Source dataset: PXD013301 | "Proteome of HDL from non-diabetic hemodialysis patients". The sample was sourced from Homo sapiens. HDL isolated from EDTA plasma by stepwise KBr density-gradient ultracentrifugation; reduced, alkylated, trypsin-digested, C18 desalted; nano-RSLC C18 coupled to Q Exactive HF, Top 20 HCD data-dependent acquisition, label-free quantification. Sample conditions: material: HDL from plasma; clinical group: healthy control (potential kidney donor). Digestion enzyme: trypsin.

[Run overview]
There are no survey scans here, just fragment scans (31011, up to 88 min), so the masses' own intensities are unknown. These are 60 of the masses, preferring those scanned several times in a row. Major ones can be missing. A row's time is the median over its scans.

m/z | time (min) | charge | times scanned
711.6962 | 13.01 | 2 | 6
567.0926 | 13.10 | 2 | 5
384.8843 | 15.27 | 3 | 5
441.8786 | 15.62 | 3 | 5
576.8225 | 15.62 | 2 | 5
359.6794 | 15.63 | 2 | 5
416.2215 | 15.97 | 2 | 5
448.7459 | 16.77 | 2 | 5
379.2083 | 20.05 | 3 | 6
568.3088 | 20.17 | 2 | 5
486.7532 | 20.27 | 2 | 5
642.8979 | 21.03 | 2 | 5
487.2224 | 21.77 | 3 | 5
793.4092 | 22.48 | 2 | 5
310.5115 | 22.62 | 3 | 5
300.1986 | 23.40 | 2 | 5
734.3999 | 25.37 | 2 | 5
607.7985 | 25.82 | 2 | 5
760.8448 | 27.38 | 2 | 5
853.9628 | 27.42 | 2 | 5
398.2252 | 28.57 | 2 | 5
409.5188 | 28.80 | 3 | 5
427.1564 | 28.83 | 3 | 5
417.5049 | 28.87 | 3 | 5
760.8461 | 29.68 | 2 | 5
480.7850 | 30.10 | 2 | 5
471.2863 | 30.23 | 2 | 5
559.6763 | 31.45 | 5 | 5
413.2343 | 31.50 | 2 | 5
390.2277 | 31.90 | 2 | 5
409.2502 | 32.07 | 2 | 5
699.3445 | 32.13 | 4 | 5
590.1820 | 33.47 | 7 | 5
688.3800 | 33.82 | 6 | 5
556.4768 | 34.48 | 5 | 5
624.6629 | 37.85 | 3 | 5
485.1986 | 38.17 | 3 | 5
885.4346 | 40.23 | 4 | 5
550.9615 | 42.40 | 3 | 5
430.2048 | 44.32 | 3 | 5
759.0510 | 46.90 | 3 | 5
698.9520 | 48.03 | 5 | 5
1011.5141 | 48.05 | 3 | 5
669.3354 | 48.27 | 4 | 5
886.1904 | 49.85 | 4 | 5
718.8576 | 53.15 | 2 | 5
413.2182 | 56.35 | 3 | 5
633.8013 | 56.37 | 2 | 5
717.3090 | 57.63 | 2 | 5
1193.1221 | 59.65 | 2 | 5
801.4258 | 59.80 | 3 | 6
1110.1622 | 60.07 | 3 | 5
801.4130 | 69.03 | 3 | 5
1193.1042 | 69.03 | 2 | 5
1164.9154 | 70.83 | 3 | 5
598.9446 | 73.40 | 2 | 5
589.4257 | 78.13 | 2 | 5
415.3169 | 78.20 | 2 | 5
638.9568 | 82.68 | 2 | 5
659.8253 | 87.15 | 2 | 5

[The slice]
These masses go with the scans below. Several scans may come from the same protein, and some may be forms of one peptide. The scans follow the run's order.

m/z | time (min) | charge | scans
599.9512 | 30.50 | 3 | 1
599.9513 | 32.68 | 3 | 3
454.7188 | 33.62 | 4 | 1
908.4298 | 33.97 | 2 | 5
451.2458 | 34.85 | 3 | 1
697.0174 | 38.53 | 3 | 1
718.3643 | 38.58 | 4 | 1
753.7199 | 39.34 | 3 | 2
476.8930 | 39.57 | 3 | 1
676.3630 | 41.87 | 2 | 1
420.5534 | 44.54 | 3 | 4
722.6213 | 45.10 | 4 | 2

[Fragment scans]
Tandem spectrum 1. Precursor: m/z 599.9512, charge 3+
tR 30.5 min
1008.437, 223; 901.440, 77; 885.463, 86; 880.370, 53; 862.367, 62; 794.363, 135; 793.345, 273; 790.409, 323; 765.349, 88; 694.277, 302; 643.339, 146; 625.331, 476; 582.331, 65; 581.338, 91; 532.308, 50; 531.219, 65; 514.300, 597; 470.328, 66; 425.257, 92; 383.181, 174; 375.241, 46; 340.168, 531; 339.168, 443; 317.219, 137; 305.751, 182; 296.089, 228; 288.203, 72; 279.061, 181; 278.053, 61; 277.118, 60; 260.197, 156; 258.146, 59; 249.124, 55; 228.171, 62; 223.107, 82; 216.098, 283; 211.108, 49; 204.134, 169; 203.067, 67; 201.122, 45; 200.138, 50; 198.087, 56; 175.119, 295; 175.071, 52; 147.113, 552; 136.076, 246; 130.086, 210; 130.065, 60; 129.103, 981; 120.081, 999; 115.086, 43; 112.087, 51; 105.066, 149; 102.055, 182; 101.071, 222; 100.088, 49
Putative peptide: DSGRDYVSQFEGS[Dehydrated]ALGK
Match probability: 50%
Other candidates: DSGRDYVSQFE[Dehydrated]GSALGK - 35%
Fragment matches, assuming the first: [(101.071, "imm. Q"), (102.055, "imm. E"), (112.087, "imm. R-NH3"), (120.081, "imm. F"), (129.103, "y1-H2O"), (130.086, "y1-NH3"), (136.076, "imm. Y"), (147.113, "y1"), (175.071, "a2"), (198.087, "int(GS[Dehydrated]A)"), (203.067, "b2"), (204.134, "y2"), (216.098, "int(SQ)"), (249.124, "int(FE-CO)"), (277.118, "int(FE)"), (317.219, "y3"), (514.300, "y6"), (531.219, "b5"), (625.331, "y7-H2O"), (643.339, "y7"), (694.277, "b6"), (765.349, "a7"), (790.409, "y8"), (793.345, "b7"), (862.367, "b8-H2O"), (880.370, "b8"), (901.440, "y9-NH3"), (1008.437, "b9")]

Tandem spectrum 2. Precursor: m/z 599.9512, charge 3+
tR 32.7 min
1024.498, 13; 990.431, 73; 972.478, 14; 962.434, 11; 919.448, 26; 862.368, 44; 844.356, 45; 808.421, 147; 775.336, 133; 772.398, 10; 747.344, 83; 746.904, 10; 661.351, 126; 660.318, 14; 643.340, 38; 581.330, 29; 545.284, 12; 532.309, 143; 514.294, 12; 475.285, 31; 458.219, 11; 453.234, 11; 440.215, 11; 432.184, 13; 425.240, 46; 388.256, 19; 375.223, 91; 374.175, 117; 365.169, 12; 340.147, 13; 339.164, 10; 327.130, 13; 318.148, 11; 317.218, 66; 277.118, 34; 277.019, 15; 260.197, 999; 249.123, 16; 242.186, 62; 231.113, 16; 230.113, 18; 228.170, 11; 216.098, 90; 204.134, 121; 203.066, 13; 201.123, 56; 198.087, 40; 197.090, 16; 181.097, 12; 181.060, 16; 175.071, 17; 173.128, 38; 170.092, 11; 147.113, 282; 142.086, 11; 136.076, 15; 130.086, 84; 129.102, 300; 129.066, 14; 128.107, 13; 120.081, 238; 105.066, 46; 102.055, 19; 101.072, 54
Putative peptide: DSGRD[Dehydrated]YVSQFEGSALGK
Match probability: 70%
Other candidates: D[Dehydrated]SGRDYVSQFEGSALGK - 10%
Fragment matches, assuming the first: [(101.072, "imm. Q"), (102.055, "imm. E"), (120.081, "imm. F"), (129.102, "y1-H2O"), (130.086, "y1-NH3"), (136.076, "imm. Y"), (147.113, "y1"), (175.071, "a2"), (198.087, "int(SQ-H2O)"), (203.066, "b2"), (204.134, "y2"), (216.098, "int(SQ)"), (249.123, "int(FE-CO)"), (277.118, "int(FE)"), (317.218, "y3"), (388.256, "y4"), (475.285, "y5"), (514.294, "y6-H2O"), (532.309, "y6"), (643.340, "y7-H2O"), (661.351, "y7"), (747.344, "a7"), (775.336, "b7"), (808.421, "y8"), (844.356, "b8-H2O"), (862.368, "b8"), (919.448, "y9-NH3"), (962.434, "a9"), (990.431, "b9")]

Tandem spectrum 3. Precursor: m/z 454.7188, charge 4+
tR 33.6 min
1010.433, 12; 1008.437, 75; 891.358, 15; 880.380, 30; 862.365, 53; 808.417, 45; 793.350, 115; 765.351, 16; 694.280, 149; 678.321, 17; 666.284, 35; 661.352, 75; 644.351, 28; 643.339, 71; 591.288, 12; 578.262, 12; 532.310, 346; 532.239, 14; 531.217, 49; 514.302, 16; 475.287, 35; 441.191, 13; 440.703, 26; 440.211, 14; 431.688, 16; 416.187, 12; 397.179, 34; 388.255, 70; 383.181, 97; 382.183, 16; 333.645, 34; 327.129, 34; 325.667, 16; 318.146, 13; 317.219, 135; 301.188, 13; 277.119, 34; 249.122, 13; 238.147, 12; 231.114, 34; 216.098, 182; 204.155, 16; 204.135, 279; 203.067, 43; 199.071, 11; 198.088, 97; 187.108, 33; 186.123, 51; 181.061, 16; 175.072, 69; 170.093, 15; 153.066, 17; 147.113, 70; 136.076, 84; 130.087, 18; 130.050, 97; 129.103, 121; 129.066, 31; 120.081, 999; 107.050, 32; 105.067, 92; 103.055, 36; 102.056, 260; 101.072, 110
Putative peptide: DSGRDYVSQFEGSALGK
Match probability: 99%
Other candidates: n/a
Fragment matches: [(101.072, "imm. Q"), (102.056, "imm. E"), (120.081, "imm. F"), (129.103, "y1-H2O"), (130.087, "y1-NH3"), (136.076, "imm. Y"), (147.113, "y1"), (175.072, "a2"), (186.123, "y2-H2O"), (187.108, "y2-NH3"), (198.088, "int(SQ-H2O)"), (203.067, "b2"), (204.135, "y2"), (216.098, "int(SQ)"), (238.147, "y5++"), (249.122, "int(FE-CO)"), (277.119, "int(FE)"), (317.219, "y3"), (388.255, "y4"), (397.179, "b7++"), (416.187, "b4"), (431.688, "b8-H2O++"), (475.287, "y5"), (514.302, "y6-H2O"), (531.217, "b5"), (532.310, "y6"), (578.262, "b10++"), (643.339, "y7-H2O"), (661.352, "y7"), (666.284, "a6"), (694.280, "b6"), (765.351, "a7"), (793.350, "b7"), (808.417, "y8"), (862.365, "b8-H2O"), (880.380, "b8"), (1008.437, "b9")]

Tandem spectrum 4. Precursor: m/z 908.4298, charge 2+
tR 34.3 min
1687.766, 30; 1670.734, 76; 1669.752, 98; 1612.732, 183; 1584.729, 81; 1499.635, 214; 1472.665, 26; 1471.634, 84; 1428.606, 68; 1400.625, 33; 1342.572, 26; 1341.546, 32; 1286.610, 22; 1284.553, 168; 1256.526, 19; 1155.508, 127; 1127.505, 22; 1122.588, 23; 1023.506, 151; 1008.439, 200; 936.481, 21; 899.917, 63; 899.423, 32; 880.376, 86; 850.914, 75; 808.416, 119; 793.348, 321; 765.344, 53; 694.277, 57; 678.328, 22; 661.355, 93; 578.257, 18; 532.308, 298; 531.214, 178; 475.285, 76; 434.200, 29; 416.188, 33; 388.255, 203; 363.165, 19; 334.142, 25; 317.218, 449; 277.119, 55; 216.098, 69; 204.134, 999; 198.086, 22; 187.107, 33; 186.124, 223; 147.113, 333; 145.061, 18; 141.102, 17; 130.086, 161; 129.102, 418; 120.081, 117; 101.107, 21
Same neutral mass as scan 3, at another charge. Shared peaks include that scan's y1, y2, y3, y4, y5, y6, y7 and y8.
Putative peptide: DSGRDYVSQFEGSALGK
Match probability: 99%
Other candidates: n/a
Fragment matches: [(101.107, "imm. K"), (120.081, "imm. F"), (129.102, "y1-H2O"), (130.086, "y1-NH3"), (145.061, "int(SG)"), (147.113, "y1"), (186.124, "y2-H2O"), (187.107, "y2-NH3"), (198.086, "int(SQ-H2O)"), (204.134, "y2"), (216.098, "int(SQ)"), (277.119, "int(FE)"), (317.218, "y3"), (334.142, "int(FEG)"), (363.165, "int(SQF)"), (388.255, "y4"), (416.188, "b4"), (475.285, "y5"), (531.214, "b5"), (532.308, "y6"), (578.257, "b10++"), (661.355, "y7"), (694.277, "b6"), (793.348, "b7"), (808.416, "y8"), (850.914, "y16++"), (880.376, "b8"), (899.423, "p-H2O++"), (899.917, "p-NH3++"), (936.481, "y9"), (1008.439, "b9"), (1023.506, "y10"), (1122.588, "y11"), (1127.505, "a10"), (1155.508, "b10"), (1284.553, "b11"), (1341.546, "b12"), (1428.606, "b13"), (1471.634, "a14"), (1499.635, "b14"), (1584.729, "a15"), (1612.732, "b15"), (1669.752, "b16")]

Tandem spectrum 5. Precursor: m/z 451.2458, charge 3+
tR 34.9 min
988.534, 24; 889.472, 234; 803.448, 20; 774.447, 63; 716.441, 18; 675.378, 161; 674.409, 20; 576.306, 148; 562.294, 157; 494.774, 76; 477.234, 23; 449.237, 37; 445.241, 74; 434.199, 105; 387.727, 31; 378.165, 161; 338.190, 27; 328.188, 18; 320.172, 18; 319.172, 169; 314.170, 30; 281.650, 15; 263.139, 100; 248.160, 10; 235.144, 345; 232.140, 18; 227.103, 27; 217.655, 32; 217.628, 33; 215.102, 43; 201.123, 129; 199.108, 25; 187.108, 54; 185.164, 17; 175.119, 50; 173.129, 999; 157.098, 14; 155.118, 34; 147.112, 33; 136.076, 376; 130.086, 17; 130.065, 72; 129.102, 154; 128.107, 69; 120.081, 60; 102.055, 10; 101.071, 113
Putative peptide: TVYVDVLKDSGR
Match probability: 99%
Other candidates: n/a
Fragment matches: [(136.076, "imm. Y"), (173.129, "a2"), (175.119, "y1"), (187.108, "int(VD-CO)"), (201.123, "b2"), (215.102, "int(VD)"), (232.140, "y2"), (235.144, "int(VY-CO)"), (263.139, "int(VY)"), (281.650, "y5++"), (314.170, "int(VDV)"), (319.172, "y3"), (328.188, "int(DVL)"), (338.190, "y6++"), (378.165, "int(YVD)"), (387.727, "y7++"), (434.199, "y4"), (445.241, "y8++"), (477.234, "int(VYVD)"), (494.774, "y9++"), (562.294, "y5"), (576.306, "y10++"), (675.378, "y6"), (774.447, "y7"), (889.472, "y8"), (988.534, "y9")]

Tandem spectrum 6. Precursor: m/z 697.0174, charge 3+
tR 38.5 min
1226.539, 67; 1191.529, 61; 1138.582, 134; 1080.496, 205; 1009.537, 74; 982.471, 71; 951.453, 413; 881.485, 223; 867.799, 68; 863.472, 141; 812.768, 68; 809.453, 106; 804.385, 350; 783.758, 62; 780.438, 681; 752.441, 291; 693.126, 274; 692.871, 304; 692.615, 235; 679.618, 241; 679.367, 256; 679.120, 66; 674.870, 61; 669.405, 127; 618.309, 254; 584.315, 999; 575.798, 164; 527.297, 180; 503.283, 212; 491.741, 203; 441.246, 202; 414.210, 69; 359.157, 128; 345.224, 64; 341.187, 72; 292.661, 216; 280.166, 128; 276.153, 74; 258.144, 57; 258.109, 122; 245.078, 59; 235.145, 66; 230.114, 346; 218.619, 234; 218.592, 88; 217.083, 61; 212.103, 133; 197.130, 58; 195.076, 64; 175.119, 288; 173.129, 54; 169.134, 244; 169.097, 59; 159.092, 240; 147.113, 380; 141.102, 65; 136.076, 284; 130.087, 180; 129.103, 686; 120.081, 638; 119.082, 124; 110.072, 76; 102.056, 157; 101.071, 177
Putative peptide: REQLGPVTQEFWDNLEK
Match probability: 99%
Other candidates: n/a
Fragment matches: [(101.071, "imm. Q"), (102.056, "imm. E"), (120.081, "imm. F"), (129.103, "y1-H2O"), (130.087, "y1-NH3"), (147.113, "y1"), (159.092, "imm. W"), (169.134, "int(PV-CO)"), (197.130, "int(PV)"), (212.103, "int(TQ-H2O)"), (230.114, "int(TQ)"), (258.109, "int(EQ)"), (258.144, "y2-H2O"), (276.153, "y2"), (292.661, "b5++"), (341.187, "b6++"), (359.157, "int(TQE)"), (414.210, "b3"), (441.246, "b8++"), (503.283, "y4"), (527.297, "b4"), (584.315, "b5"), (618.309, "y5"), (752.441, "a7"), (780.438, "b7"), (804.385, "y6"), (863.472, "b8-H2O"), (881.485, "b8"), (951.453, "y7"), (1009.537, "b9"), (1080.496, "y8"), (1138.582, "b10"), (1191.529, "y9-NH3")]

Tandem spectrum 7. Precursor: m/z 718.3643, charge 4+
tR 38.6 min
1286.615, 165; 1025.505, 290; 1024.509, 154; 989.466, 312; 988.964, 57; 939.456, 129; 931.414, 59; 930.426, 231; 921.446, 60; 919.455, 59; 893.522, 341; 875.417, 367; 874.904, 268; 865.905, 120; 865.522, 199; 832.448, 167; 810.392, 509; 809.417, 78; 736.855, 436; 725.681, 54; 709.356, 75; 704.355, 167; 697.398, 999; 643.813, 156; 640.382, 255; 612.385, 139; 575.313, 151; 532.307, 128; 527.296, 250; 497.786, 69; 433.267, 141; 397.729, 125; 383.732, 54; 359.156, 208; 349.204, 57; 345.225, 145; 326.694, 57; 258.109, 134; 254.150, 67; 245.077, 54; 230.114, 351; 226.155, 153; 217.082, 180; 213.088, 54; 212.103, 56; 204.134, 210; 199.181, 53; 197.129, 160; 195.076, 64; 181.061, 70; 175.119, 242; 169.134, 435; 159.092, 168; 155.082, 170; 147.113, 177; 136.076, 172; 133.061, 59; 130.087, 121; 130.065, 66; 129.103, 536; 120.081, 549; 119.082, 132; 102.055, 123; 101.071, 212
Putative peptide: LREQLGPVTQEFWDN[Ammonia-loss]LEKETEGLR
Match probability: 70%
Other candidates: n/a
Fragment matches: [(101.071, "imm. Q"), (102.055, "imm. E"), (120.081, "imm. F"), (155.082, "int(GP)"), (159.092, "imm. W"), (169.134, "int(PV-CO)"), (175.119, "y1"), (197.129, "int(PV)"), (212.103, "int(TQ-H2O)"), (230.114, "int(TQ)"), (254.150, "int(GPV)"), (258.109, "int(EQ)"), (345.225, "y3"), (349.204, "b6++"), (359.156, "int(TQE)"), (397.729, "b7++"), (497.786, "b9++"), (527.296, "b4"), (575.313, "y5"), (612.385, "a5"), (640.382, "b5"), (643.813, "y11++"), (697.398, "b6"), (704.355, "y6"), (736.855, "y12++"), (810.392, "y13++"), (832.448, "y7"), (865.522, "a8"), (865.905, "y14-H2O++"), (874.904, "y14++"), (893.522, "b8"), (930.426, "y15-NH3++"), (989.466, "y16++"), (1286.615, "y11")]

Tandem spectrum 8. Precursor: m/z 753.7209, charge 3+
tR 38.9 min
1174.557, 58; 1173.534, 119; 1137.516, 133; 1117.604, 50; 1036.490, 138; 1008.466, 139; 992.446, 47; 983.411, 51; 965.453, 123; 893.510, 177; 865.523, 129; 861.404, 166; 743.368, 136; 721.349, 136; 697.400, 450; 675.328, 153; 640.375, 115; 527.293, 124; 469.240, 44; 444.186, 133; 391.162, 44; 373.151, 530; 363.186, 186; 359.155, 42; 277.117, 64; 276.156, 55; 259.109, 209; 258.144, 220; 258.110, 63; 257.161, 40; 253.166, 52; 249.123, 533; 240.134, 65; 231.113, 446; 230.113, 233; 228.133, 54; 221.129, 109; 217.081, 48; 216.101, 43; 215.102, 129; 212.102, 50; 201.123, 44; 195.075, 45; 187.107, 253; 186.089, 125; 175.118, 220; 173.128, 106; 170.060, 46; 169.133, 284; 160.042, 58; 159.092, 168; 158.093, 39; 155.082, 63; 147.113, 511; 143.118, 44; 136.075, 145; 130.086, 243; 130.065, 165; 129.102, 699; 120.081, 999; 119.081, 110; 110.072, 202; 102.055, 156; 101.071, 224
Against scan 6, the neutral mass is about 170.11 Da heavier. The peaks in common include scan 6's y1 and y2. Moved by the same mass: that scan's b4 to 697.400 (b6 here).
Putative peptide: LREQLGPVTQEFWD[Carbamidomethyl]NLEK
Match probability: 70%
Other candidates: n/a
Fragment matches: [(101.071, "imm. Q"), (102.055, "imm. E"), (120.081, "imm. F"), (129.102, "y1-H2O"), (130.086, "y1-NH3"), (147.113, "y1"), (159.092, "imm. W"), (253.166, "b2-NH3"), (258.144, "y2-H2O"), (276.156, "y2"), (359.155, "int(TQE)"), (527.293, "b4"), (640.375, "b5"), (675.328, "y5"), (697.400, "b6"), (861.404, "y6"), (865.523, "a8"), (893.510, "b8"), (1008.466, "y7"), (1137.516, "y8")]

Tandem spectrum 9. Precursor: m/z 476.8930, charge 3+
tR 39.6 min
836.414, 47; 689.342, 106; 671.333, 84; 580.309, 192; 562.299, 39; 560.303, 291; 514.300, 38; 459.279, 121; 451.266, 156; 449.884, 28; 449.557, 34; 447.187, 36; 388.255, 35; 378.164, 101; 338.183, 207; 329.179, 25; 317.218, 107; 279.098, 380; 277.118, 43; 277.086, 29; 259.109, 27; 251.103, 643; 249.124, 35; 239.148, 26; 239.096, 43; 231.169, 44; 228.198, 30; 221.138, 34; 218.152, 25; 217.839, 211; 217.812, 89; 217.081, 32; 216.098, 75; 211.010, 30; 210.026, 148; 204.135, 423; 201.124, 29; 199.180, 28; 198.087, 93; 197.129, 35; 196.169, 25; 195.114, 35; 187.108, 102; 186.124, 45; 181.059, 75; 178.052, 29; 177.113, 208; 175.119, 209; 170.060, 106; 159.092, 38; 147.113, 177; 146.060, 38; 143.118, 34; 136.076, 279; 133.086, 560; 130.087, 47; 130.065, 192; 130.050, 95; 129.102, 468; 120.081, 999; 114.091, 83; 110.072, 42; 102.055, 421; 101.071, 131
Against scan 4, this peptide measures about 387.19 Da lighter. The peaks in common include that scan's y1, y2, y3 and y4.
Putative peptide: DYVSQFEGS[Formyl]ALGK
Match probability: 85%
Other candidates: n/a
Fragment matches: [(101.071, "imm. Q"), (102.055, "imm. E"), (120.081, "imm. F"), (129.102, "y1-H2O"), (130.087, "y1-NH3"), (136.076, "imm. Y"), (147.113, "y1"), (186.124, "y2-H2O"), (187.108, "y2-NH3"), (198.087, "int(SQ-H2O)"), (204.135, "y2"), (216.098, "int(SQ)"), (249.124, "int(FE-CO)"), (251.103, "a2"), (259.109, "int(FE-H2O)"), (277.118, "int(FE)"), (279.098, "b2"), (317.218, "y3"), (378.164, "b3"), (388.255, "y4"), (447.187, "b4-H2O"), (560.303, "y6"), (671.333, "y7-H2O"), (689.342, "y7"), (836.414, "y8")]

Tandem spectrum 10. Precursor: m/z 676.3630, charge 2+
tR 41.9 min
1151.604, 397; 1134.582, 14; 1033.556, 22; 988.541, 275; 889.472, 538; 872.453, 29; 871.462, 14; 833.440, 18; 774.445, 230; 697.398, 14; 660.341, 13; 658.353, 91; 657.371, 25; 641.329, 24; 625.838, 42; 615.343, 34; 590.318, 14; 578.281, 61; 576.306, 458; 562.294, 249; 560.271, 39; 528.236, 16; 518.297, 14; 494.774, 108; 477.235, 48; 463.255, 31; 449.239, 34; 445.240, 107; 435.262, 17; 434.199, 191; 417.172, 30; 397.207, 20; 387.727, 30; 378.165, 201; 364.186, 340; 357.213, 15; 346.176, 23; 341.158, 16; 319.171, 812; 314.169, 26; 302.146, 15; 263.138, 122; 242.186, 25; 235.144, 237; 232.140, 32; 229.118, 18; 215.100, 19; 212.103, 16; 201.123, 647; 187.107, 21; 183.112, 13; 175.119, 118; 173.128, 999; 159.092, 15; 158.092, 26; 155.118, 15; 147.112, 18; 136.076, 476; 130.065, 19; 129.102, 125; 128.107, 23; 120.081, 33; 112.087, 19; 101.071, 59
Same neutral mass as scan 5, in a different charge state, but 7 min later. Shared peaks include scan 5's y5, y7, y7++, y8, y8++, y9, y9++ and y10++.
Putative peptide: TVYVDVLKDSGR
Match probability: 99%
Other candidates: n/a
Fragment matches: [(112.087, "imm. R-NH3"), (136.076, "imm. Y"), (158.092, "y1-NH3"), (173.128, "a2"), (175.119, "y1"), (183.112, "b2-H2O"), (201.123, "b2"), (232.140, "y2"), (235.144, "int(VY-CO)"), (242.186, "int(LK)"), (263.138, "int(VY)"), (302.146, "y3-NH3"), (314.169, "int(VDV)"), (319.171, "y3"), (346.176, "b3-H2O"), (357.213, "int(LKD)"), (364.186, "b3"), (378.165, "int(YVD)"), (387.727, "y7++"), (417.172, "y4-NH3"), (434.199, "y4"), (435.262, "a4"), (445.240, "y8++"), (463.255, "b4"), (477.235, "int(VYVD)"), (494.774, "y9++"), (560.271, "b5-H2O"), (562.294, "y5"), (576.306, "y10++"), (578.281, "b5"), (625.838, "y11++"), (657.371, "y6-H2O"), (658.353, "y6-NH3"), (774.445, "y7"), (871.462, "y8-H2O"), (872.453, "y8-NH3"), (889.472, "y8"), (988.541, "y9"), (1033.556, "b9"), (1134.582, "y10-NH3"), (1151.604, "y10")]

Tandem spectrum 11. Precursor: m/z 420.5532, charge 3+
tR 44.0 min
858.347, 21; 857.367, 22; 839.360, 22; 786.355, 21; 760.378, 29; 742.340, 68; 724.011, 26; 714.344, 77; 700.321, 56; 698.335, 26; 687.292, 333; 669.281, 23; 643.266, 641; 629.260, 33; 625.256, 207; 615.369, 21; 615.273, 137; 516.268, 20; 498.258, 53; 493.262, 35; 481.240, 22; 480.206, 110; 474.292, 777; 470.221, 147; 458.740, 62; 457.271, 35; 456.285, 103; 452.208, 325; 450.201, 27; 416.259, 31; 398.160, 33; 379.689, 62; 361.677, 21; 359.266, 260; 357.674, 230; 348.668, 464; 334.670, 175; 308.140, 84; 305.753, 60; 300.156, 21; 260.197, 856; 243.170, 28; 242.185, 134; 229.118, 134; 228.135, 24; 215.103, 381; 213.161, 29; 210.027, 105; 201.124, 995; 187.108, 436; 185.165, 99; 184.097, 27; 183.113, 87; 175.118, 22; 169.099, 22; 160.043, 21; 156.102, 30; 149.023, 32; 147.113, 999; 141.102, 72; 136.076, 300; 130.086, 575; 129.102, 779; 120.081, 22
Putative peptide: none found

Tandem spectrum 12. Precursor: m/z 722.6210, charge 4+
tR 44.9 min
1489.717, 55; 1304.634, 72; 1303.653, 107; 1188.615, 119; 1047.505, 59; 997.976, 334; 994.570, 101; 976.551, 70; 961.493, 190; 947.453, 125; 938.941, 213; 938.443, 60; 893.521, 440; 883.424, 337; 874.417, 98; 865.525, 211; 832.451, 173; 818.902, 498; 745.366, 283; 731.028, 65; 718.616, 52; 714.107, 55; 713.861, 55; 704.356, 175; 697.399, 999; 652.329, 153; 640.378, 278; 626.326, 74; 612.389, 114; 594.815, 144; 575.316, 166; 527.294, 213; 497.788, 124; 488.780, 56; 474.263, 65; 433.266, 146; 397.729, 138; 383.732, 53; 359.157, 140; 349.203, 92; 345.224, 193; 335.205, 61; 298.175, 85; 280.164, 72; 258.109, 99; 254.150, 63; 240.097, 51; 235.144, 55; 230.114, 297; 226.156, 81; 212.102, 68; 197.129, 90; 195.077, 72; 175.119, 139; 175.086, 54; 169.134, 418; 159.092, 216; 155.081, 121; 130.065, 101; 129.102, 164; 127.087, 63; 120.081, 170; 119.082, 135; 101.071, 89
Putative peptide: LREQLGPVTQEFWDNLEKETEGLR
Match probability: 99%
Other candidates: n/a
Fragment matches: [(101.071, "imm. Q"), (120.081, "imm. F"), (127.087, "b2-NH3++"), (155.081, "int(GP)"), (159.092, "imm. W"), (169.134, "int(PV-CO)"), (175.119, "y1"), (197.129, "int(PV)"), (212.102, "int(TQ-H2O)"), (230.114, "int(TQ)"), (240.097, "int(EQ-H2O)"), (254.150, "int(GPV)"), (258.109, "int(EQ)"), (280.164, "int(PVT-H2O)"), (298.175, "int(PVT)"), (345.224, "y3"), (349.203, "b6++"), (359.157, "int(TQE)"), (397.729, "b7++"), (474.263, "y4"), (488.780, "b9-H2O++"), (497.788, "b9++"), (527.294, "b4"), (575.316, "y5"), (594.815, "y10++"), (640.378, "b5"), (652.329, "y11++"), (697.399, "b6"), (704.356, "y6"), (731.028, "y18+++"), (745.366, "y12++"), (818.902, "y13++"), (832.451, "y7"), (865.525, "a8"), (874.417, "y14-H2O++"), (883.424, "y14++"), (893.521, "b8"), (938.443, "y15-H2O++"), (938.941, "y15-NH3++"), (947.453, "y15++"), (961.493, "y8"), (976.551, "b9-H2O"), (994.570, "b9"), (997.976, "y16++"), (1047.505, "y17++"), (1188.615, "y10"), (1303.653, "y11"), (1489.717, "y12")]

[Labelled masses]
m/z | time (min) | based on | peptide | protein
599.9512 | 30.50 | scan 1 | DSGRDYVSQFEGS[Dehydrated]ALGK (site uncertain) | APOA1
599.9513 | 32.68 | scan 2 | DSGRD[Dehydrated]YVSQFEGSALGK (uncertain) | APOA1, if the peptide is right
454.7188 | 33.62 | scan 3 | DSGRDYVSQFEGSALGK | APOA1
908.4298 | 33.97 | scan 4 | DSGRDYVSQFEGSALGK | APOA1
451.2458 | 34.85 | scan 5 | TVYVDVLKDSGR | APOA1
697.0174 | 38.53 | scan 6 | REQLGPVTQEFWDNLEK | APOA1
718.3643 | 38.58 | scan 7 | LREQLGPVTQEFWDN[Ammonia-loss]LEKETEGLR (uncertain) | APOA1, if the peptide is right
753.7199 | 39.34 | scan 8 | LREQLGPVTQEFWD[Carbamidomethyl]NLEK (uncertain) | APOA1, if the peptide is right
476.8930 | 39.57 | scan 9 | DYVSQFEGS[Formyl]ALGK | APOA1
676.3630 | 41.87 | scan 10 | TVYVDVLKDSGR | APOA1
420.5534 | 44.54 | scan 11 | not assigned | -
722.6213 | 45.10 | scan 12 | LREQLGPVTQEFWDNLEKETEGLR | APOA1

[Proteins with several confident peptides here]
- Scans 1, 3, 4, 5, 6, 9, 10 and 12: 5 peptides of Apolipoprotein A-I (APOA1, P02647). These scans cover residues 40-64 and 84-107 of its 267 residues. Scans 2, 7 and 8 may belong here too.